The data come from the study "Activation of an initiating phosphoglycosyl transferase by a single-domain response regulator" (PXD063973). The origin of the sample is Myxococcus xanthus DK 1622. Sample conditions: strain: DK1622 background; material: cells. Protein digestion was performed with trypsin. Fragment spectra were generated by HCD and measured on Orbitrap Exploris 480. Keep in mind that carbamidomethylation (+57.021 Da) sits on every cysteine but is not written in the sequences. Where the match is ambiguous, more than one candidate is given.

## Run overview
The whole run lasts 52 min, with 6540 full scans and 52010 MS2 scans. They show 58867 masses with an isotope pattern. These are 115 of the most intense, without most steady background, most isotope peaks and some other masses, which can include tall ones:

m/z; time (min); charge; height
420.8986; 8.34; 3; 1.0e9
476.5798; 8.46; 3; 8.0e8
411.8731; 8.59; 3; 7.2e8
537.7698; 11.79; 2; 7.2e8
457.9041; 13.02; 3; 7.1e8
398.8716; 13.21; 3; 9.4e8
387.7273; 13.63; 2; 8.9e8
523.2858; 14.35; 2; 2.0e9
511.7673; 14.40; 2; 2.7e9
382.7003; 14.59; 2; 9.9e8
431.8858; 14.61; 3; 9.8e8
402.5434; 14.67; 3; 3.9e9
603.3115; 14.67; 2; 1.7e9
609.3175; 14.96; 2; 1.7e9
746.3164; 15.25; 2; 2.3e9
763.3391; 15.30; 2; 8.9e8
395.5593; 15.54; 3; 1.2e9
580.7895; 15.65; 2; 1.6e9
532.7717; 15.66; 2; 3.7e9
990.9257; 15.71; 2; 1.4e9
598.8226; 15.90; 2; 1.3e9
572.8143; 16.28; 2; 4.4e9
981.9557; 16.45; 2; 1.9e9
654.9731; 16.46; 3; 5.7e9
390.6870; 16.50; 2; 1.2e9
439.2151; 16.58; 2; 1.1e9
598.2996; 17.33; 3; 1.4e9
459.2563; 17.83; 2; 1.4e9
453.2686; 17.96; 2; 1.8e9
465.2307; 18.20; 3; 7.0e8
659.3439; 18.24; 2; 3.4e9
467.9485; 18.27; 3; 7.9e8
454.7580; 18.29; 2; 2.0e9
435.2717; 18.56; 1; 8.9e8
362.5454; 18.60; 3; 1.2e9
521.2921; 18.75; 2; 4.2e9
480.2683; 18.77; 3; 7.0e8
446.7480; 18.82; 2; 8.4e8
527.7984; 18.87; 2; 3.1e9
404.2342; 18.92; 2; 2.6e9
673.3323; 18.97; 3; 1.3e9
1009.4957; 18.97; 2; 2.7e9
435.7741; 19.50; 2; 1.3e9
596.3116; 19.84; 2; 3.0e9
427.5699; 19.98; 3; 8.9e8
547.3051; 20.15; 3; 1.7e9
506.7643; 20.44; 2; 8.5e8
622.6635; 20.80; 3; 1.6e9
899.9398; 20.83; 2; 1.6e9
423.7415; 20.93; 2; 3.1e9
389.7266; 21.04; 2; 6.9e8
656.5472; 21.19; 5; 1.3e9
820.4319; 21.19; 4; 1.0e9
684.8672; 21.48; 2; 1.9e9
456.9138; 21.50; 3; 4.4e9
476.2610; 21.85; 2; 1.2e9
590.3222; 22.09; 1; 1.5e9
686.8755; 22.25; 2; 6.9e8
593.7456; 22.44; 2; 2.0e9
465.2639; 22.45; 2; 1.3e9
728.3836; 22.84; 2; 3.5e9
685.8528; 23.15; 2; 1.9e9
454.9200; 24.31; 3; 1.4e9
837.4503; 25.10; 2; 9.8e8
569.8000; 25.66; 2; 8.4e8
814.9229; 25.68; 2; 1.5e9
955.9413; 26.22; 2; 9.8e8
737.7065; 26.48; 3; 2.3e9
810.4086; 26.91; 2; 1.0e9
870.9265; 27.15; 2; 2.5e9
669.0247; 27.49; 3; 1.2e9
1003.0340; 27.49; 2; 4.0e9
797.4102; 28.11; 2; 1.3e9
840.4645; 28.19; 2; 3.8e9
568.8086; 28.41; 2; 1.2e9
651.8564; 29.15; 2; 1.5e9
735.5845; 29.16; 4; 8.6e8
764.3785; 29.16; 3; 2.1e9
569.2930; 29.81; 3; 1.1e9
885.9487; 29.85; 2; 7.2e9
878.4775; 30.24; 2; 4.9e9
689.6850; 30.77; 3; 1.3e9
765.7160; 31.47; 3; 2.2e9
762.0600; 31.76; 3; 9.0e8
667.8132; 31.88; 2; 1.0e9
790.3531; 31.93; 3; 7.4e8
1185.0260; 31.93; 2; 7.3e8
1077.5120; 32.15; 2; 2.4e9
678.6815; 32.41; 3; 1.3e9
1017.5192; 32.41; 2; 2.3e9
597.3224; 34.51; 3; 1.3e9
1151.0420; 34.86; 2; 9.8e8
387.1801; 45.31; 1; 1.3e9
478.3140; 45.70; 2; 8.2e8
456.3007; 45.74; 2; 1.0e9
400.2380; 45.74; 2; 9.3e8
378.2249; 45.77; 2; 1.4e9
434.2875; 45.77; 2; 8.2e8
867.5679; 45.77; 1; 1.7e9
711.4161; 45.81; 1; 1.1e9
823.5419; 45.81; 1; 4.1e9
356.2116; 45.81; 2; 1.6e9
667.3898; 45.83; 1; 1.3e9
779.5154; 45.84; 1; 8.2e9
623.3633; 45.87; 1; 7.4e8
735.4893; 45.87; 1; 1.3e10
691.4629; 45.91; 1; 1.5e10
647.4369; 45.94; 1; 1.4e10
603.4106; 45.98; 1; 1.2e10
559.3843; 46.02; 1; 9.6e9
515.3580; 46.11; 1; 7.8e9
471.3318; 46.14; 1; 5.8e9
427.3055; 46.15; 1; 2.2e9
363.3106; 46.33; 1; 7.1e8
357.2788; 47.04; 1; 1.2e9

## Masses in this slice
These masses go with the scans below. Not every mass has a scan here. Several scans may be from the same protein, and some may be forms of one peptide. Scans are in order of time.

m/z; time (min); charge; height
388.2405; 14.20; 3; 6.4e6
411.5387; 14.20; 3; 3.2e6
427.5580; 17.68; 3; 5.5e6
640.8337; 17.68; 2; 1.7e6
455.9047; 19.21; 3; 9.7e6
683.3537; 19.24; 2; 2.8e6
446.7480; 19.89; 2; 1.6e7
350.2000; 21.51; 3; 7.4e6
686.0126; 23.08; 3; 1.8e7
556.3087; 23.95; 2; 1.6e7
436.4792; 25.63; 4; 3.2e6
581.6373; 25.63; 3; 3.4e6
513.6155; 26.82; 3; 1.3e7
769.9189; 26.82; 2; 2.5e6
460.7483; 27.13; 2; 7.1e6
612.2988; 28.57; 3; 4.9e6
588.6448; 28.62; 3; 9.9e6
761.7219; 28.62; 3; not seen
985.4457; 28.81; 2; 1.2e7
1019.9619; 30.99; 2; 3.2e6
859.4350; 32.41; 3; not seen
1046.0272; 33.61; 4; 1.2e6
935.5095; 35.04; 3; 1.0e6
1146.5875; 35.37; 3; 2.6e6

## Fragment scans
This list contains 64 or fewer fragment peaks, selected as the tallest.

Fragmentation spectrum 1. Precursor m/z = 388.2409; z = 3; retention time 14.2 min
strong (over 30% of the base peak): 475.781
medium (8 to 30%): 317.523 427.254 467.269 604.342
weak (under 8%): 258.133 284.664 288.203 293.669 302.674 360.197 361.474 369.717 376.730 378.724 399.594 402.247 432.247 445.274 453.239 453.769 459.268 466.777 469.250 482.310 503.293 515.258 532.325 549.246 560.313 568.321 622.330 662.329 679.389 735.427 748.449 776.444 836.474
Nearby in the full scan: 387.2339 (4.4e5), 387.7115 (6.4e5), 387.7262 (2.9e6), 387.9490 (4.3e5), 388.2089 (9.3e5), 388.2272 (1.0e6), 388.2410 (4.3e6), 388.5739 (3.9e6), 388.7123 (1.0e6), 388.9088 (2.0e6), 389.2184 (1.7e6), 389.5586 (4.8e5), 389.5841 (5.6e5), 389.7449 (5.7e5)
Suggested sequence: VIPTNRPPIR 99%
Source protein: Protein translocase subunit SecA (secA, Q1D1H8)
Marked peaks: 288.203 is y2 | 317.523 is y8+++ | 376.730 is y6++ | 427.254 is y7++ | 466.777 is y8-H2O++ | 467.269 is y8-NH3++ | 469.250 is PTNR internal | 475.781 is y8++ | 482.310 is y4 | 532.325 is y9++ | 735.427 is y6-NH3 | 836.474 is y7-NH3

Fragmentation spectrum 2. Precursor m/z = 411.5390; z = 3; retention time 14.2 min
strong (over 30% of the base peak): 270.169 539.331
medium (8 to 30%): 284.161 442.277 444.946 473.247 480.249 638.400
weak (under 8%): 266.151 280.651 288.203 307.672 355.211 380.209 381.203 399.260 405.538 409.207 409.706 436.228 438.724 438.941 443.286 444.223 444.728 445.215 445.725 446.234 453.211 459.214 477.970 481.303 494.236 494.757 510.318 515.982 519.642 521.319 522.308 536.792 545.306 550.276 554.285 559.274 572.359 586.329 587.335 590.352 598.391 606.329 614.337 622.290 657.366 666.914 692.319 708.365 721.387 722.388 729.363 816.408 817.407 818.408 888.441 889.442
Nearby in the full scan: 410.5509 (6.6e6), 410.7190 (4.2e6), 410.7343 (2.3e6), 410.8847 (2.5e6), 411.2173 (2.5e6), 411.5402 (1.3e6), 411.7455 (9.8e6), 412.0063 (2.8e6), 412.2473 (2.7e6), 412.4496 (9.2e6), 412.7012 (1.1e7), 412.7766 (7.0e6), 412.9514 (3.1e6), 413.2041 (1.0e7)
Suggested sequence: CLAELGERER 90%
Source protein: Cyclic nucleotide-binding domain protein (MXAN_2521, Q1D9D3)
Marked peaks: 380.209 is y6++ | 405.538 is p-H2O+++ | 444.728 is y7++ | 480.249 is y8++ | 536.792 is y9++ | 888.441 is y7
Looks chimeric with: SPVPPAVR (2+), giving 284.161 is b3 | 442.277 is y4 | 539.331 is y5 | 638.400 is y6

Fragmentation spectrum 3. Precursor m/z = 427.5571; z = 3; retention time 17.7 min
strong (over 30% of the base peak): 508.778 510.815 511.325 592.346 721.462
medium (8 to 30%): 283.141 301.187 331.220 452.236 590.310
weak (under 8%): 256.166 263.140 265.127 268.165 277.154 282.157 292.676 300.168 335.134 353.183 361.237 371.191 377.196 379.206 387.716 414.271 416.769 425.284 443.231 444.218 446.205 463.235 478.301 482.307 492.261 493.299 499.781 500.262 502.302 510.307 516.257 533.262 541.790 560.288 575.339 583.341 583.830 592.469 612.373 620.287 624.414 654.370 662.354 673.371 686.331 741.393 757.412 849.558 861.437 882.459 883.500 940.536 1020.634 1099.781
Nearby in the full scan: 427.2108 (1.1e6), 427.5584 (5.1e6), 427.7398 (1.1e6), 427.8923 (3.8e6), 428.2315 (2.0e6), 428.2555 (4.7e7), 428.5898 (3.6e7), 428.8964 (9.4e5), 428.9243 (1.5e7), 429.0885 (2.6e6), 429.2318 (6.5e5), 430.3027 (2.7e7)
Suggested sequence: TYLEQLSDRR 99%
Source protein: Cyclic nucleotide-binding domain protein (MXAN_2521, Q1D9D3)
Marked peaks: 331.220 is y2 | 353.183 is LEQ-H2O internal | 371.191 is LEQ internal | 387.716 is y6++ | 443.231 is y7-H2O++ | 452.236 is y7++ | 500.262 is y8-NH3++ | 508.778 is y8++ | 516.257 is y4-NH3 | 590.310 is y9++
Looks chimeric with: VYGNKPLPIGPK (3+), giving 263.140 is b2 | 301.187 is y3 | 414.271 is y4 | 511.325 is y5 | 721.462 is y7 | 849.558 is y8

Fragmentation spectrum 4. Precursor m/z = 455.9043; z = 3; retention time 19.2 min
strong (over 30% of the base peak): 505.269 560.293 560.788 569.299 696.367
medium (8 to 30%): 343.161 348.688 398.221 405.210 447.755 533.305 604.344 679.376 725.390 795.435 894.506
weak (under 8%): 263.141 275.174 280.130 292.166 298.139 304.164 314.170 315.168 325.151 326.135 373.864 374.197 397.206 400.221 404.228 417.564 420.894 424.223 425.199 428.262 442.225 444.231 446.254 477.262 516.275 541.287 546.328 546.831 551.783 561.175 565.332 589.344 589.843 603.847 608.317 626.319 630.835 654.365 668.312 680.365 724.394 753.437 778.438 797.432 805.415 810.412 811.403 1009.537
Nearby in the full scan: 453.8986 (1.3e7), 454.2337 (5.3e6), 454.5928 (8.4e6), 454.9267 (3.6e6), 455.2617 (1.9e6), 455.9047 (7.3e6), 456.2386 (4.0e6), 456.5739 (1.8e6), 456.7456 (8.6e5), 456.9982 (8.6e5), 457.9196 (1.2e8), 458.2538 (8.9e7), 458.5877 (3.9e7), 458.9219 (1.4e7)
Suggested sequence: DLQDVVYKTER 99%
Source protein: Protein translocase subunit SecA (secA, Q1D1H8)
Marked peaks: 263.141 is VY internal | 292.166 is YK internal | 304.164 is y2 | 314.170 is DVV internal | 343.161 is QDV internal | 348.688 is y5++ | 398.221 is y6++ | 405.210 is y3 | 417.564 is y10+++ | 447.755 is y7++ | 505.269 is y8++ | 516.275 is y4-NH3 | 533.305 is y4 | 560.293 is y9-H2O++ | 560.788 is y9-NH3++ | 569.299 is y9++ | 696.367 is y5 | 795.435 is y6 | 894.506 is y7 | 1009.537 is y8

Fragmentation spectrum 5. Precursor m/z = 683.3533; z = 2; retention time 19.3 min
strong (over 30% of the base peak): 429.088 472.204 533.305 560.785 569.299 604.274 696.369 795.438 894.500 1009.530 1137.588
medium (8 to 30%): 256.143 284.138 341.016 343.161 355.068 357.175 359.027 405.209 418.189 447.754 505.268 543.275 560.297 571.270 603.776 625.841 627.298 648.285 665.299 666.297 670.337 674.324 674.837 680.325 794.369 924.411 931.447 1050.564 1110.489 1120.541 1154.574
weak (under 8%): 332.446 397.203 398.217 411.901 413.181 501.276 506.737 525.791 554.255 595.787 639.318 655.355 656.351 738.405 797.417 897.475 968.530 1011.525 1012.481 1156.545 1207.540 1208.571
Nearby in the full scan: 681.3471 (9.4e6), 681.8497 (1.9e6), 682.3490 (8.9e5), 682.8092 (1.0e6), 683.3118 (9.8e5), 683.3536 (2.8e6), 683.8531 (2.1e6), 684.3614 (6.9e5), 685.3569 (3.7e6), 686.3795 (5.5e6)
Same neutral mass as scan 4, at another charge and at about the same time. The peaks in common include scan 4's y5, y6, y6++, y7, y7++, y8, y8++ and y9++.
Suggested sequence: DLQDVVYKTER 99%
Source protein: Protein translocase subunit SecA (secA, Q1D1H8)
Marked peaks: 343.161 is QDV internal | 357.175 is b3 | 398.217 is y6++ | 405.209 is y3 | 447.754 is y7++ | 472.204 is b4 | 505.268 is y8++ | 533.305 is y4 | 543.275 is a5 | 560.297 is y9-H2O++ | 560.785 is y9-NH3++ | 569.299 is y9++ | 571.270 is b5 | 625.841 is y10++ | 670.337 is b6 | 674.837 is p-NH3++ | 696.369 is y5 | 795.438 is y6 | 894.500 is y7 | 1009.530 is y8 | 1137.588 is y9

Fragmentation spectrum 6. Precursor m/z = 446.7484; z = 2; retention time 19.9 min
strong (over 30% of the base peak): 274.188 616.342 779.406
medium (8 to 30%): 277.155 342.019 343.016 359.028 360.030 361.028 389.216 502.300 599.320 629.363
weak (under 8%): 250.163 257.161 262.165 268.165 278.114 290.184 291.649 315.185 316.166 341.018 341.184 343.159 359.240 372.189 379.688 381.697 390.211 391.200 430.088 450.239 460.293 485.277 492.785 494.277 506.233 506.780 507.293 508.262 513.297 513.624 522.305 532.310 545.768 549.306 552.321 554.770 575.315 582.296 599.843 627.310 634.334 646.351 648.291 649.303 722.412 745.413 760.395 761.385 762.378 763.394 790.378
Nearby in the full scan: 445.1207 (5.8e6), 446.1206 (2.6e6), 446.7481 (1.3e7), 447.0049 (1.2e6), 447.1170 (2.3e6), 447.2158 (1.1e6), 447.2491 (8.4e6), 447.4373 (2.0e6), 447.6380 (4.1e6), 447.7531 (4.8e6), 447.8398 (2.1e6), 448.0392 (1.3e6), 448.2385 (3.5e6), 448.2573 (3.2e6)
Suggested sequence: IYNLDVR 99%
Source protein: Protein translocase subunit SecA (secA, Q1D1H8)
Marked peaks: 257.161 is y2-NH3 | 274.188 is y2 | 277.155 is b2 | 278.114 is YN internal | 372.189 is y3-NH3 | 381.697 is y6-NH3++ | 389.216 is y3 | 390.211 is y6++ | 391.200 is b3 | 485.277 is y4-NH3 | 502.300 is y4 | 599.320 is y5-NH3 | 616.342 is y5 | 762.378 is y6-NH3 | 779.406 is y6

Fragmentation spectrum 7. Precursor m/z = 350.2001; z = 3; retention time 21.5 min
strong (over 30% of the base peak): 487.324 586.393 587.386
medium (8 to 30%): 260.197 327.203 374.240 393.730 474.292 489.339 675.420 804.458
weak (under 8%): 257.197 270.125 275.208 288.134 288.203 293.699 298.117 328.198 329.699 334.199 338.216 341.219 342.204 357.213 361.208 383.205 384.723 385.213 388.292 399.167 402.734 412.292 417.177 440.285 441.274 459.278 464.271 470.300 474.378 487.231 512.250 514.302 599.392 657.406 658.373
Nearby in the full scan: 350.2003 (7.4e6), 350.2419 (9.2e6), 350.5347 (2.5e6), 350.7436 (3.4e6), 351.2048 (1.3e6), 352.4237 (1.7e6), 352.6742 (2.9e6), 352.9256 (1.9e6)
Suggested sequence: MIEWTLKK 99%
Source protein: Protein translocase subunit SecA (secA, Q1D1H8)
Marked peaks: 257.197 is y2-H2O | 275.208 is y2 | 329.699 is y5-NH3++ | 338.216 is y5++ | 388.292 is y3 | 393.730 is y6-H2O++ | 402.734 is y6++ | 459.278 is y7++ | 489.339 is y4 | 657.406 is y5-H2O | 675.420 is y5 | 804.458 is y6

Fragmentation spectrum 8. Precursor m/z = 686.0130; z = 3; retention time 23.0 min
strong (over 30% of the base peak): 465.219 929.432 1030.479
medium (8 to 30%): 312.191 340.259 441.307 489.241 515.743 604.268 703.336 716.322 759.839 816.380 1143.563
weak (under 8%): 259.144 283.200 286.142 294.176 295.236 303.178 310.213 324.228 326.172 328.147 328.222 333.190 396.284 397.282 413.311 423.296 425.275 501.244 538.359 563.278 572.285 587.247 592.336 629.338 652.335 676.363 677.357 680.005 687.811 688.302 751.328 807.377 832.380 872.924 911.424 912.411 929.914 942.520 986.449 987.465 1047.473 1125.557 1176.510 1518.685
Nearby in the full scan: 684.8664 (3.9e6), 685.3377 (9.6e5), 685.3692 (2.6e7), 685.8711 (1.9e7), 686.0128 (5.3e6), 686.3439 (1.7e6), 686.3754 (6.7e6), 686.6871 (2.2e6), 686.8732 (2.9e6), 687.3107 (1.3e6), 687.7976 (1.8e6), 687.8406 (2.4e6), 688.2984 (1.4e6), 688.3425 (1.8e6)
Suggested sequence: TPLIISGPTEDSTDKYYR 99%
Source protein: Protein translocase subunit SecA (secA, Q1D1H8)
Marked peaks: 312.191 is b3 | 397.282 is a4 | 425.275 is b4 | 501.244 is y3 | 538.359 is b5 | 629.338 is y4 | 680.005 is p-H2O+++ | 687.811 is y11++ | 716.322 is y12++ | 751.328 is y13-NH3++ | 759.839 is y13++ | 807.377 is y14-H2O++ | 816.380 is y14++ | 872.924 is y15++ | 1047.473 is y8 | 1176.510 is y9

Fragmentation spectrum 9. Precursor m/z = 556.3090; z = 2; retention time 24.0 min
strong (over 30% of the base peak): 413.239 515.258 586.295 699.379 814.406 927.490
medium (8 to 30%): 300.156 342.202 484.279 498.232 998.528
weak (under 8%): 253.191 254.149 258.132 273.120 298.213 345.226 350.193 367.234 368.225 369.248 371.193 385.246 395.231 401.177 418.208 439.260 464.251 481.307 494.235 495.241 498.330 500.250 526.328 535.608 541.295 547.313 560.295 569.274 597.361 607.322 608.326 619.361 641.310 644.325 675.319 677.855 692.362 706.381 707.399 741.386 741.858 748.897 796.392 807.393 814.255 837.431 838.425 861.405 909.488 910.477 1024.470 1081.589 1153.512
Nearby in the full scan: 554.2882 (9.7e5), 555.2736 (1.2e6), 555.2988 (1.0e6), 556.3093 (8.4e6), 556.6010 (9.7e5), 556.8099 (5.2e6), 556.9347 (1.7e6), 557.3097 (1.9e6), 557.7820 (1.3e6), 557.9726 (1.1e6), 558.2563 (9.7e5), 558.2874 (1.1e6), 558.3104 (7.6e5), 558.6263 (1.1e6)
Suggested sequence: LALDLAPNER 99%
Source protein: Cyclic nucleotide-binding domain protein (MXAN_2521, Q1D9D3)
Marked peaks: 298.213 is b3 | 300.156 is ALD internal | 342.202 is LDL internal | 350.193 is y6++ | 385.246 is a4 | 395.231 is b4-H2O | 401.177 is y3-NH3 | 413.239 is b4 | 418.208 is y3 | 464.251 is y8++ | 498.232 is y4-NH3 | 498.330 is a5 | 515.258 is y4 | 526.328 is b5 | 569.274 is y5-NH3 | 586.295 is y5 | 597.361 is b6 | 699.379 is y6 | 796.392 is y7-H2O | 814.406 is y7 | 909.488 is y8-H2O | 927.490 is y8 | 998.528 is y9
Looks chimeric with: GESLKEYWDFTHR (3+), giving 560.295 is y4 | 644.325 is b6 | 675.319 is y5 | 807.393 is b7 | 861.405 is y6 | 1024.470 is y7 | 1153.512 is y8

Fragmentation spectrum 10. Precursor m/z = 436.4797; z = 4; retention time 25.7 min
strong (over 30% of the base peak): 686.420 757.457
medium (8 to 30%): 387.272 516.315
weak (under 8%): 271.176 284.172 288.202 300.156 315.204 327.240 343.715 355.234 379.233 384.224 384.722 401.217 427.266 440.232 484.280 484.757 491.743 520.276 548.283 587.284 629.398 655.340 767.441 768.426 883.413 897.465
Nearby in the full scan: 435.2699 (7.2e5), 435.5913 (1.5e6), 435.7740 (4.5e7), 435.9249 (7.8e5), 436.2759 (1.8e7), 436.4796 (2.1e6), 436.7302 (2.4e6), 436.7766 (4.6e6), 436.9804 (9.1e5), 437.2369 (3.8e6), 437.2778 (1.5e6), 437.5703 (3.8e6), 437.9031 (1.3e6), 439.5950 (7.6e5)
Suggested sequence: EKFEAVAAEIEELHK 90%
Source protein: Protein translocase subunit SecA (secA, Q1D1H8)
Marked peaks: 284.172 is y2 | 440.232 is y7-H2O++ | 484.757 is y8++ | 520.276 is y9++ | 587.284 is b5-H2O | 655.340 is y5 | 768.426 is y6 | 897.465 is y7

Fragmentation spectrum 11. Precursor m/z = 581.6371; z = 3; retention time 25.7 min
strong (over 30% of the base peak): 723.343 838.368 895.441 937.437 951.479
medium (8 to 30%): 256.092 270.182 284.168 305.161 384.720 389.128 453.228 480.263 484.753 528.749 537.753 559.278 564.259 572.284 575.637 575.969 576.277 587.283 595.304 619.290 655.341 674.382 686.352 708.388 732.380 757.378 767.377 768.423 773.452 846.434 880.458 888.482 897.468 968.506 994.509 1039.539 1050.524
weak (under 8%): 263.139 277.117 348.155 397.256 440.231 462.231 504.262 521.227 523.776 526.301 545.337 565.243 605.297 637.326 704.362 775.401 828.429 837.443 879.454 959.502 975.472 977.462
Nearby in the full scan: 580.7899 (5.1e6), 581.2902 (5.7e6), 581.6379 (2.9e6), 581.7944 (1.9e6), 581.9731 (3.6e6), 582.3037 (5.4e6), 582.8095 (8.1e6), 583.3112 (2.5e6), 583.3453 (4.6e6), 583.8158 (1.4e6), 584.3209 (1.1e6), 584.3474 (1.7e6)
The same neutral mass as scan 10, in a different charge state and at about the same time. Recurring here: that scan's y2, y5, y6, y7 and y8++.
Suggested sequence: EKFEAVAAEIEELHK 99%
Source protein: Protein translocase subunit SecA (secA, Q1D1H8)
Marked peaks: 284.168 is y2 | 348.155 is FEA internal | 384.720 is y6++ | 397.256 is y3 | 440.231 is y7-H2O++ | 484.753 is y8++ | 526.301 is y4 | 575.637 is p-H2O+++ | 575.969 is p-NH3+++ | 587.283 is b5-H2O | 605.297 is b5 | 637.326 is y5-H2O | 655.341 is y5 | 686.352 is b6-H2O | 704.362 is b6 | 757.378 is b7-H2O | 768.423 is y6 | 775.401 is b7 | 828.429 is b8-H2O | 846.434 is b8 | 879.454 is y7-H2O | 897.468 is y7 | 951.479 is y8-NH3 | 968.506 is y8 | 975.472 is b9 | 1039.539 is y9

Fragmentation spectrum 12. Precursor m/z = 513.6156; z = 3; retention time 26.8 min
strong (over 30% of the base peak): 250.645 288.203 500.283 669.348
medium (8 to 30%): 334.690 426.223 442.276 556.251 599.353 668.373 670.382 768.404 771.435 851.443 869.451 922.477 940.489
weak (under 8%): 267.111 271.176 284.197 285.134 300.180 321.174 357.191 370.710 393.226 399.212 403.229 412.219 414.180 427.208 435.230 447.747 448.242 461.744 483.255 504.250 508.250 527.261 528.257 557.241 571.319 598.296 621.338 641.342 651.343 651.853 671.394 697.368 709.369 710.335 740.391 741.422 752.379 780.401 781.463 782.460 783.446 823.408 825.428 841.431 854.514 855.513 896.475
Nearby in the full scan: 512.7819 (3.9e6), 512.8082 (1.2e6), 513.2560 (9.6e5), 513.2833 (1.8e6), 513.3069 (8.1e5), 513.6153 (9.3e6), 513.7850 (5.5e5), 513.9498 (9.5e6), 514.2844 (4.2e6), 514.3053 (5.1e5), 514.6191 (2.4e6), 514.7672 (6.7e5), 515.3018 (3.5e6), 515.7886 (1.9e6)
Suggested sequence: AAFHELVTAVPDIR 99%
Source protein: Cyclic nucleotide-binding domain protein (MXAN_2521, Q1D9D3)
Marked peaks: 250.645 is y4++ | 267.111 is HE internal | 271.176 is y2-NH3 | 285.134 is FH internal | 288.203 is y2 | 300.180 is y5++ | 399.212 is a4 | 403.229 is y3 | 414.180 is FHE internal | 426.223 is b8-H2O++ | 427.208 is b4 | 435.230 is b8++ | 461.744 is b9-H2O++ | 483.255 is y4-NH3 | 500.283 is y4 | 527.261 is FHEL internal | 528.257 is a5 | 556.251 is b5 | 599.353 is y5 | 670.382 is y6 | 768.404 is b7 | 771.435 is y7 | 851.443 is b8-H2O | 869.451 is b8 | 922.477 is b9-H2O | 940.489 is b9
Looks chimeric with: AVLALDPGLR (2+), giving 284.197 is b3 | 442.276 is y4 | 741.422 is y7 | 854.514 is y8

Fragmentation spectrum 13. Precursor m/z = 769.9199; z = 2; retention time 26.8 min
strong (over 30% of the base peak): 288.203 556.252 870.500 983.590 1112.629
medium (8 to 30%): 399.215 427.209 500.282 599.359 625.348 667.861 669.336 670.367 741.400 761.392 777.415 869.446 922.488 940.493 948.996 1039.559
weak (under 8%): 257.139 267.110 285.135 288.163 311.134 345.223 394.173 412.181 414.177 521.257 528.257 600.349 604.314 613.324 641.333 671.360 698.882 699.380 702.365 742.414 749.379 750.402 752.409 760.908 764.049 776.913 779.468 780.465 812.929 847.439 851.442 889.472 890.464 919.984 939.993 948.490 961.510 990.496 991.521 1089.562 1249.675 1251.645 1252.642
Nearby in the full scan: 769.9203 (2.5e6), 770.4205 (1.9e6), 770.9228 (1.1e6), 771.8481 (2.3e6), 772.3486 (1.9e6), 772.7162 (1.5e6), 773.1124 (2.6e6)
The same neutral mass as scan 12, at another charge and at about the same time. The peaks in common include that scan's b4, b5, b8, b9, y2, y4 and y5.
Suggested sequence: AAFHELVTAVPDIR 99%
Source protein: Cyclic nucleotide-binding domain protein (MXAN_2521, Q1D9D3)
Marked peaks: 257.139 is FH-CO internal | 267.110 is HE internal | 285.135 is FH internal | 288.203 is y2 | 399.215 is a4 | 414.177 is FHE internal | 427.209 is b4 | 500.282 is y4 | 528.257 is a5 | 556.252 is b5 | 599.359 is y5 | 625.348 is y11++ | 669.336 is b6 | 698.882 is y12++ | 699.380 is y12++ isotope | 750.402 is b7-H2O | 760.908 is p-H2O++ | 851.442 is b8-H2O | 869.446 is b8 | 870.500 is y8 | 922.488 is b9-H2O | 940.493 is b9 | 983.590 is y9 | 1039.559 is b10 | 1112.629 is y10 | 1251.645 is b12 | 1252.642 is b12 isotope

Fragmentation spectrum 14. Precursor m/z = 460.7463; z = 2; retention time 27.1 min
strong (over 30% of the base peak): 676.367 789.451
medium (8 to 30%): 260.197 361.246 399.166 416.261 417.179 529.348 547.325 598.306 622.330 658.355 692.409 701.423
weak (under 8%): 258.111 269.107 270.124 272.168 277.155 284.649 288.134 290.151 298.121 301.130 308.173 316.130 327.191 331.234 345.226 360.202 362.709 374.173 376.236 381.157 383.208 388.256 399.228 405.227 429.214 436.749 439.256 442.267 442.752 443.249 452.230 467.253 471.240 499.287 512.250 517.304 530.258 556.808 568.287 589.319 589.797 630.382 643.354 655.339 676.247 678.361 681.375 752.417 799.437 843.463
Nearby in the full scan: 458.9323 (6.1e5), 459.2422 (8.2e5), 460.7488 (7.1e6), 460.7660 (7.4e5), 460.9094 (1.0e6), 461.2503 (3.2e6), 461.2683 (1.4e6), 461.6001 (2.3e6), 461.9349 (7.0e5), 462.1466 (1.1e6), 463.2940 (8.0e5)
Relative to scan 7, this peptide measures about 128.10 Da lighter. Shifted by that mass: scan 7's y3 to 260.197 (y2 here), y4 to 361.246 (y3 here), y5 to 547.325 (y4 here), y6 to 676.367 (y5 here).
Suggested sequence: MIEWTLK 90%
Source protein: Protein translocase subunit SecA (secA, Q1D1H8)
Marked peaks: 260.197 is y2 | 270.124 is WT-H2O internal | 288.134 is WT internal | 298.121 is EW-H2O internal | 316.130 is EW internal | 361.246 is y3 | 374.173 is b3 | 399.166 is EWT-H2O internal | 417.179 is EWT internal | 429.214 is IEW internal | 530.258 is IEWT internal | 547.325 is y4 | 658.355 is y5-H2O | 676.367 is y5 | 789.451 is y6
Looks chimeric with: GIHYPIALEGALK (3+), giving 308.173 is b3 | 331.234 is y3 | 388.256 is y4 | 568.287 is b5 | 630.382 is y6 | 681.375 is b6 | 701.423 is y7

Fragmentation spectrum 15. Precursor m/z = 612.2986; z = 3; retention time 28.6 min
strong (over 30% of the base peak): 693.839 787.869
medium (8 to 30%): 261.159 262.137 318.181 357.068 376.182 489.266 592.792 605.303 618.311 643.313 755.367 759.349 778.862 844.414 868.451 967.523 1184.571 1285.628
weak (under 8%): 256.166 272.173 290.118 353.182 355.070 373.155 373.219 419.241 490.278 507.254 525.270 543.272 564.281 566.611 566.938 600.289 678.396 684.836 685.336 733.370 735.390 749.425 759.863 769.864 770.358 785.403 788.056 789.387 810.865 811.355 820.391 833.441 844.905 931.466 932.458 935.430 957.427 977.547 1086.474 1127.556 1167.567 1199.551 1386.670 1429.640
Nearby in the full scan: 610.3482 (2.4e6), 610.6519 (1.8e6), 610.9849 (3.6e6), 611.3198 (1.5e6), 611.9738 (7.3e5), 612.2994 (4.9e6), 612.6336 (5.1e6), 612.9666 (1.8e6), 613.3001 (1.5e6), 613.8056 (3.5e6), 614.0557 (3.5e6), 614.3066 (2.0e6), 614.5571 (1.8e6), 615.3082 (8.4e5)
Suggested sequence: FLGMTTGCVLHELNDK 99%
Source protein: Protein translocase subunit SecA (secA, Q1D1H8)
Marked peaks: 261.159 is b2 | 262.137 is y2 | 290.118 is GMT internal | 318.181 is b3 | 376.182 is y3 | 489.266 is y4 | 564.281 is y9++ | 592.792 is y10++ | 618.311 is y5 | 643.313 is y11++ | 684.836 is y12-H2O++ | 685.336 is y12-H2O++ isotope | 693.839 is y12++ | 755.367 is y6 | 759.349 is y13++ | 778.862 is b14-NH3++ | 787.869 is y14++ | 844.414 is y15++ | 868.451 is y7 | 967.523 is y8 | 1127.556 is y9 | 1184.571 is y10 | 1285.628 is y11 | 1386.670 is y12

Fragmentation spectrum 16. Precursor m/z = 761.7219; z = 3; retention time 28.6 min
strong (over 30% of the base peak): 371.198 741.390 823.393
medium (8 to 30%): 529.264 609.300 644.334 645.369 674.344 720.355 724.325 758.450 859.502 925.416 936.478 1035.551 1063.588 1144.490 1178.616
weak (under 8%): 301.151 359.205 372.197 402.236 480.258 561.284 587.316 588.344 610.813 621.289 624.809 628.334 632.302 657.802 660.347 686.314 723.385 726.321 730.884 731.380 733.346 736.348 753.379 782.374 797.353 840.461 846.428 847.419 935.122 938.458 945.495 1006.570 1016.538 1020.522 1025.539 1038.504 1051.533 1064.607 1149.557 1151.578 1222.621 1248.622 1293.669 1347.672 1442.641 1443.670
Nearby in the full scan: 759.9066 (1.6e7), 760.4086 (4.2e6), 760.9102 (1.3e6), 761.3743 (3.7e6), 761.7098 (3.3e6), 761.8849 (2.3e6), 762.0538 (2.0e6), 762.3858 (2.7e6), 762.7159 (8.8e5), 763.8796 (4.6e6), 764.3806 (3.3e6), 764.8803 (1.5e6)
Suggested sequence: DKDYVVKDGEVVIVDEFTGR 99%
Source protein: Protein translocase subunit SecA (secA, Q1D1H8)
Marked peaks: 301.151 is KDG internal | 480.258 is y4 | 609.300 is y5 | 621.289 is b5 | 624.809 is b11++ | 674.344 is b12++ | 720.355 is b6 | 723.385 is y19+++ | 724.325 is y6 | 730.884 is b13++ | 731.380 is b13++ isotope | 823.393 is y7 | 936.478 is y8 | 1020.522 is y18++ | 1035.551 is y9 | 1149.557 is b10 | 1248.622 is b11 | 1347.672 is b12

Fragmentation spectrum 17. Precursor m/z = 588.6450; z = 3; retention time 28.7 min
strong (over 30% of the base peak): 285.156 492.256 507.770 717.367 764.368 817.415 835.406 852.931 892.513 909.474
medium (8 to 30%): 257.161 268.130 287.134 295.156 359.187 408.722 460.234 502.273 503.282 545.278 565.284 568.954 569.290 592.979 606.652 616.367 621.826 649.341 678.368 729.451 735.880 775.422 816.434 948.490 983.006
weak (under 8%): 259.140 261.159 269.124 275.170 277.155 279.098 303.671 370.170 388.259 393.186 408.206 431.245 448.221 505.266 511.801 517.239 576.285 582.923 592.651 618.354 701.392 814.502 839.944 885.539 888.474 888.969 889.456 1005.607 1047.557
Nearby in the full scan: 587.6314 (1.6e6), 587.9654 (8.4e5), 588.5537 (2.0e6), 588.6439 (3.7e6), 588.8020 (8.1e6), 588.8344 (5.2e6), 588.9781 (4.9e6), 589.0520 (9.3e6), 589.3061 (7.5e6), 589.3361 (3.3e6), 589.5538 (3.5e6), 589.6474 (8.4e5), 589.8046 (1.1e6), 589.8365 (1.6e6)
Suggested sequence: SHPAVPQVLADFAQQR 99%
Source protein: Cyclic nucleotide-binding domain protein (MXAN_2521, Q1D9D3)
Marked peaks: 295.156 is b6++ | 359.187 is b7++ | 393.186 is b4 | 408.722 is b8++ | 492.256 is b5 | 502.273 is y4 | 649.341 is y5 | 717.367 is b7 | 764.368 is y6 | 816.434 is b8 | 835.406 is y7 | 948.490 is y8 | 1047.557 is y9
Looks chimeric with: NGIYIIDLQK (2+), giving 275.170 is y2 | 285.156 is b3 | 448.221 is b4 | 503.282 is y4 | 616.367 is y5 | 729.451 is y6 | 892.513 is y7

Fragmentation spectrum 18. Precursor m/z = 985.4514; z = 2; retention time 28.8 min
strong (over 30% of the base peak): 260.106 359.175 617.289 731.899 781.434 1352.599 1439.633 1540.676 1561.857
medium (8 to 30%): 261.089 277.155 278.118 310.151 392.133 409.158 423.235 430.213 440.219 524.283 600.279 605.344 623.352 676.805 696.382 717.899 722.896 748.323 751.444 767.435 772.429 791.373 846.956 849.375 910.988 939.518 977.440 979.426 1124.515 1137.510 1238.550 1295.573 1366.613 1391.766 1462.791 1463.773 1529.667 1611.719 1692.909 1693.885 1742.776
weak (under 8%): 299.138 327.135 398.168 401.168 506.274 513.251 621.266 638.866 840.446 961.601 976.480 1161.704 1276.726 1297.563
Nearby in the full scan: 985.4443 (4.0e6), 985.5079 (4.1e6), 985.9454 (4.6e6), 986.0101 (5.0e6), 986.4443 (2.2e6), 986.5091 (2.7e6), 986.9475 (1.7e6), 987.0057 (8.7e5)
Suggested sequence: NLMATSPMFQTMPESER 90%
Source protein: Cyclic nucleotide-binding domain protein (MXAN_2521, Q1D9D3)
Marked peaks: 359.175 is b3 | 430.213 is b4 | 513.251 is b5-H2O | 600.279 is b6-H2O | 617.289 is y5 | 676.805 is y11++ | 748.323 is y6 | 849.375 is y7 | 977.440 is y8 | 1124.515 is y9 | 1352.599 is y11 | 1439.633 is y12 | 1540.676 is y13 | 1611.719 is y14 | 1742.776 is y15

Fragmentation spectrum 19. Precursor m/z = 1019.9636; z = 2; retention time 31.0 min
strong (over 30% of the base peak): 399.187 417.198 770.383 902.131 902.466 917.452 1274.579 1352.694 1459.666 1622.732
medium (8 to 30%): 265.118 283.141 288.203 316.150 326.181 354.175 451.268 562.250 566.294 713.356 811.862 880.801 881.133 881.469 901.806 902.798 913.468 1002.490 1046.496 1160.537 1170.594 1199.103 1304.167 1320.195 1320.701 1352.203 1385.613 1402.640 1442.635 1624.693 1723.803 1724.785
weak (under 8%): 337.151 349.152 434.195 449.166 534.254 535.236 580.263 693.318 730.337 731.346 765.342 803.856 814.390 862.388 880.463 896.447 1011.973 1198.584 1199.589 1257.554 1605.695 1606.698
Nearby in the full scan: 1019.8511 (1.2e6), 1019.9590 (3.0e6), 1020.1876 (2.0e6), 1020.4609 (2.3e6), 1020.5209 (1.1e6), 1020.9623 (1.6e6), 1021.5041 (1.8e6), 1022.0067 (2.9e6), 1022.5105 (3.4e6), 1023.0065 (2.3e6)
Suggested sequence: SDITYGQNNEFGFDYLR 99%
Source protein: Protein translocase subunit SecA (secA, Q1D1H8)
Marked peaks: 265.118 is TY internal | 288.203 is y2 | 316.150 is b3 | 349.152 is YGQ internal | 399.187 is b4-H2O | 417.198 is b4 | 451.268 is y3 | 562.250 is b5-H2O | 566.294 is y4 | 580.263 is b5 | 713.356 is y5 | 730.337 is y12++ | 765.342 is b7 | 770.383 is y6 | 811.862 is y13++ | 862.388 is y14++ | 917.452 is y7 | 1046.496 is y8 | 1160.537 is y9 | 1257.554 is y10-NH3 | 1274.579 is y10 | 1385.613 is y11-NH3 | 1402.640 is y11 | 1442.635 is y12-NH3 | 1459.666 is y12 | 1605.695 is y13-NH3 | 1606.698 is y13-NH3 isotope | 1622.732 is y13

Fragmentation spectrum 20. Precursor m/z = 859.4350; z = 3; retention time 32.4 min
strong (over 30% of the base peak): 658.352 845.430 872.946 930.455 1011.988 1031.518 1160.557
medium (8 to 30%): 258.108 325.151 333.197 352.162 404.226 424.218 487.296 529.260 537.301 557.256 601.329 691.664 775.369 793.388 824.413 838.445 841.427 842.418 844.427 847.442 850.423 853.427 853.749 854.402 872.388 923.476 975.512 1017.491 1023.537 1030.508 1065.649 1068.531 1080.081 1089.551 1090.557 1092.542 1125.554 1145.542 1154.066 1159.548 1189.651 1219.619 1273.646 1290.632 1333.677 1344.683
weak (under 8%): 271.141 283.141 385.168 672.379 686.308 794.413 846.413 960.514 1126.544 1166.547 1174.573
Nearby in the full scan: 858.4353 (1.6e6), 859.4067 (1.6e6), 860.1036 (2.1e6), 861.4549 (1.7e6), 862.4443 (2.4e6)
Suggested sequence: LGVGNLYDPGEIEMLHHVDQALR 99%
Source protein: Protein translocase subunit SecA (secA, Q1D1H8)
Marked peaks: 271.141 is VGN internal | 352.162 is HVD internal | 424.218 is b5-NH3 | 487.296 is y4 | 537.301 is b6-NH3 | 824.413 is y14++ | 838.445 is y7 | 853.427 is p-H2O+++ | 853.749 is p-NH3+++ | 872.946 is y15++ | 930.455 is y16++ | 975.512 is y8 | 1011.988 is y17++ | 1068.531 is y18++ | 1125.554 is y19++ | 1145.542 is y20-NH3++ | 1154.066 is y20++ | 1219.619 is y10

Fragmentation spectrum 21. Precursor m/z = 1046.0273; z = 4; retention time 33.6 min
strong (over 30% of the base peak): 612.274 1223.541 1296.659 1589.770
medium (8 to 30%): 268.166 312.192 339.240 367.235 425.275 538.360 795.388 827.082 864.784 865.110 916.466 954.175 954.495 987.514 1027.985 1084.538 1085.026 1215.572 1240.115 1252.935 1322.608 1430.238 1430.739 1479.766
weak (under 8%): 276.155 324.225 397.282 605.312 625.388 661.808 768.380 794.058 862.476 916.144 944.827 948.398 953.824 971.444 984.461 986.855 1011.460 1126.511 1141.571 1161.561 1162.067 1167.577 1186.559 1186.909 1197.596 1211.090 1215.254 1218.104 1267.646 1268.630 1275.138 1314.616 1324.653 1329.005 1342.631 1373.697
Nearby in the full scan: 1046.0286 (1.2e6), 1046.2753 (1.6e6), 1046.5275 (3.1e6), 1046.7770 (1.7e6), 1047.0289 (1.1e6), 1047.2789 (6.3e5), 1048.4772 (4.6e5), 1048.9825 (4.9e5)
Compared with scan 8, this peptide measures about 2125.06 Da heavier. Recurring here: scan 8's b3, b4 and b5.
Suggested sequence: TPLIISGPTEDSTDKYYRVDQVIPGLVPDQDYTLDEK 90%
Source protein: Protein translocase subunit SecA (secA, Q1D1H8)
Marked peaks: 268.166 is IPG internal | 276.155 is y2 | 312.192 is b3 | 324.225 is PLI internal | 367.235 is VIPG internal | 397.282 is a4 | 425.275 is b4 | 538.360 is b5 | 605.312 is y5 | 612.274 is y10++ | 625.388 is b6 | 661.808 is y11++ | 768.380 is y6 | 794.058 is b21+++ | 795.388 is y14++ | 827.082 is b22+++ | 864.784 is b23+++ | 865.110 is b23+++ isotope | 916.144 is b25+++ | 953.824 is b26+++ | 986.855 is b27+++ | 1011.460 is y8 | 1141.571 is y20-H2O++ | 1215.254 is y32+++ | 1223.541 is y10 | 1240.115 is b22++ | 1252.935 is y33+++ | 1296.659 is b23++ | 1322.608 is y11 | 1373.697 is b25++ | 1430.238 is b26++ | 1430.739 is b26++ isotope | 1479.766 is b27++ | 1589.770 is y14

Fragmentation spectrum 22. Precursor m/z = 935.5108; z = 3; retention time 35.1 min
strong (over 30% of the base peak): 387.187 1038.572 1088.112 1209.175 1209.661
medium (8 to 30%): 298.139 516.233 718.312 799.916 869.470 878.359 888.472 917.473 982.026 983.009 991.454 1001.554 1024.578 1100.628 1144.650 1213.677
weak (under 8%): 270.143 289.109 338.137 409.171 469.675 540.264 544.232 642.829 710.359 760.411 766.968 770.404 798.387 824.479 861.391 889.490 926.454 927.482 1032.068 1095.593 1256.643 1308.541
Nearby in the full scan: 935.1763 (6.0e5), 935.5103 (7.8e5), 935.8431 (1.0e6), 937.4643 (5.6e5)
Suggested sequence: LKQIGEALRPAEIIDADELVLEPEAA as its M+1 isotope 90%
Source protein: Cyclic nucleotide-binding domain protein (MXAN_2521, Q1D9D3)
Marked peaks: 298.139 is PAE internal | 387.187 is y4 | 516.233 is y5 | 766.968 is b14++ | 824.479 is b15++ | 982.026 is b18++ | 1038.572 is b19++ | 1088.112 is b20++ | 1144.650 is b21++ | 1209.175 is b22++

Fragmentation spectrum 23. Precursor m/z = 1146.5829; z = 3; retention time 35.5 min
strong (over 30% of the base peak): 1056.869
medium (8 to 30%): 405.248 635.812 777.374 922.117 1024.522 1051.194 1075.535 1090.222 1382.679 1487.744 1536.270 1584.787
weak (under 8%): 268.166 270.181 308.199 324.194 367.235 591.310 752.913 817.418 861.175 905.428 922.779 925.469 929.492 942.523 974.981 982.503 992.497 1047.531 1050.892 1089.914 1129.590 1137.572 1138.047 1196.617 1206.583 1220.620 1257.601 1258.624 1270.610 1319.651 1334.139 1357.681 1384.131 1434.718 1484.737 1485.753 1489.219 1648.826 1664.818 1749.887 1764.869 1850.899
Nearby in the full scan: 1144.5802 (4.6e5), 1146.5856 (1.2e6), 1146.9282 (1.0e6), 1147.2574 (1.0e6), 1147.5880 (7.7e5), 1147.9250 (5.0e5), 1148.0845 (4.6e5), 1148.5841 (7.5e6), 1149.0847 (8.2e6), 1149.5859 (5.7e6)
Suggested sequence: AVVPPPLPPETLYDGKVETDLMGLQGEELSSR 90%
Source protein: Cyclic nucleotide-binding domain protein (MXAN_2521, Q1D9D3)
Marked peaks: 270.181 is b3 | 308.199 is PPL internal | 367.235 is b4 | 405.248 is PPPL internal | 591.310 is y5 | 777.374 is y7 | 905.428 is y8 | 974.981 is y18++ | 1056.869 is y29+++ | 1075.535 is y10 | 1206.583 is y11 | 1319.651 is y12 | 1334.139 is y24++ | 1382.679 is y25++ | 1487.744 is y27++ | 1536.270 is y28++ | 1584.787 is y29++

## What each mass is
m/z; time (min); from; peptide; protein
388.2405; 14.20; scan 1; VIPTNRPPIR; secA
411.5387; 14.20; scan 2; CLAELGERER; Cyclic nucleotide-binding domain protein (Q1D9D3)
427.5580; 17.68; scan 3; TYLEQLSDRR; Cyclic nucleotide-binding domain protein (Q1D9D3)
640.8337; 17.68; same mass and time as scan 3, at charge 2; TYLEQLSDRR; Cyclic nucleotide-binding domain protein (Q1D9D3)
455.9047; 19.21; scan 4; DLQDVVYKTER; secA
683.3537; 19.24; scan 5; DLQDVVYKTER; secA
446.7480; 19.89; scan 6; IYNLDVR; secA
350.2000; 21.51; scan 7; MIEWTLKK; secA
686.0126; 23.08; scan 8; TPLIISGPTEDSTDKYYR; secA
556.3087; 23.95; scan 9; LALDLAPNER; Cyclic nucleotide-binding domain protein (Q1D9D3)
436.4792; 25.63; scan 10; EKFEAVAAEIEELHK; secA
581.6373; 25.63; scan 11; EKFEAVAAEIEELHK; secA
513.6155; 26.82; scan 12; AAFHELVTAVPDIR; Cyclic nucleotide-binding domain protein (Q1D9D3)
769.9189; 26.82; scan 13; AAFHELVTAVPDIR; Cyclic nucleotide-binding domain protein (Q1D9D3)
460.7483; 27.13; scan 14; MIEWTLK; secA
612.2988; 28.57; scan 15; FLGMTTGCVLHELNDK; secA
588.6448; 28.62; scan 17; SHPAVPQVLADFAQQR; Cyclic nucleotide-binding domain protein (Q1D9D3)
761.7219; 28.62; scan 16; DKDYVVKDGEVVIVDEFTGR; secA
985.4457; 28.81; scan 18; NLMATSPMFQTMPESER; Cyclic nucleotide-binding domain protein (Q1D9D3)
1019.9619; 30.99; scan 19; SDITYGQNNEFGFDYLR; secA
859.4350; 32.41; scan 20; LGVGNLYDPGEIEMLHHVDQALR; secA
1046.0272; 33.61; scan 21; TPLIISGPTEDSTDKYYRVDQVIPGLVPDQDYTLDEK; secA
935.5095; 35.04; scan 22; LKQIGEALRPAEIIDADELVLEPEAA as its M+1 isotope; Cyclic nucleotide-binding domain protein (Q1D9D3)
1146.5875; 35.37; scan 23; AVVPPPLPPETLYDGKVETDLMGLQGEELSSR; Cyclic nucleotide-binding domain protein (Q1D9D3)

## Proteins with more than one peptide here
- Scans 1, 4, 5, 6, 7, 8, 10, 11, 14, 15, 16, 19, 20 and 21: 12 peptides of Protein translocase subunit SecA (secA, Q1D1H8). These scans cover residues 1-8, 149-164, 172-188, 221-257, 275-297, 305-324, 386-402 and 404-429 of its 940 residues.
- Scans 2, 3, 9, 12, 13, 17, 18, 22 and 23: 8 peptides of Cyclic nucleotide-binding domain protein (MXAN_2521, Q1D9D3). These scans cover residues 52-61, 88-97, 118-149, 277-292, 296-312 and 400-449 of its 449 residues.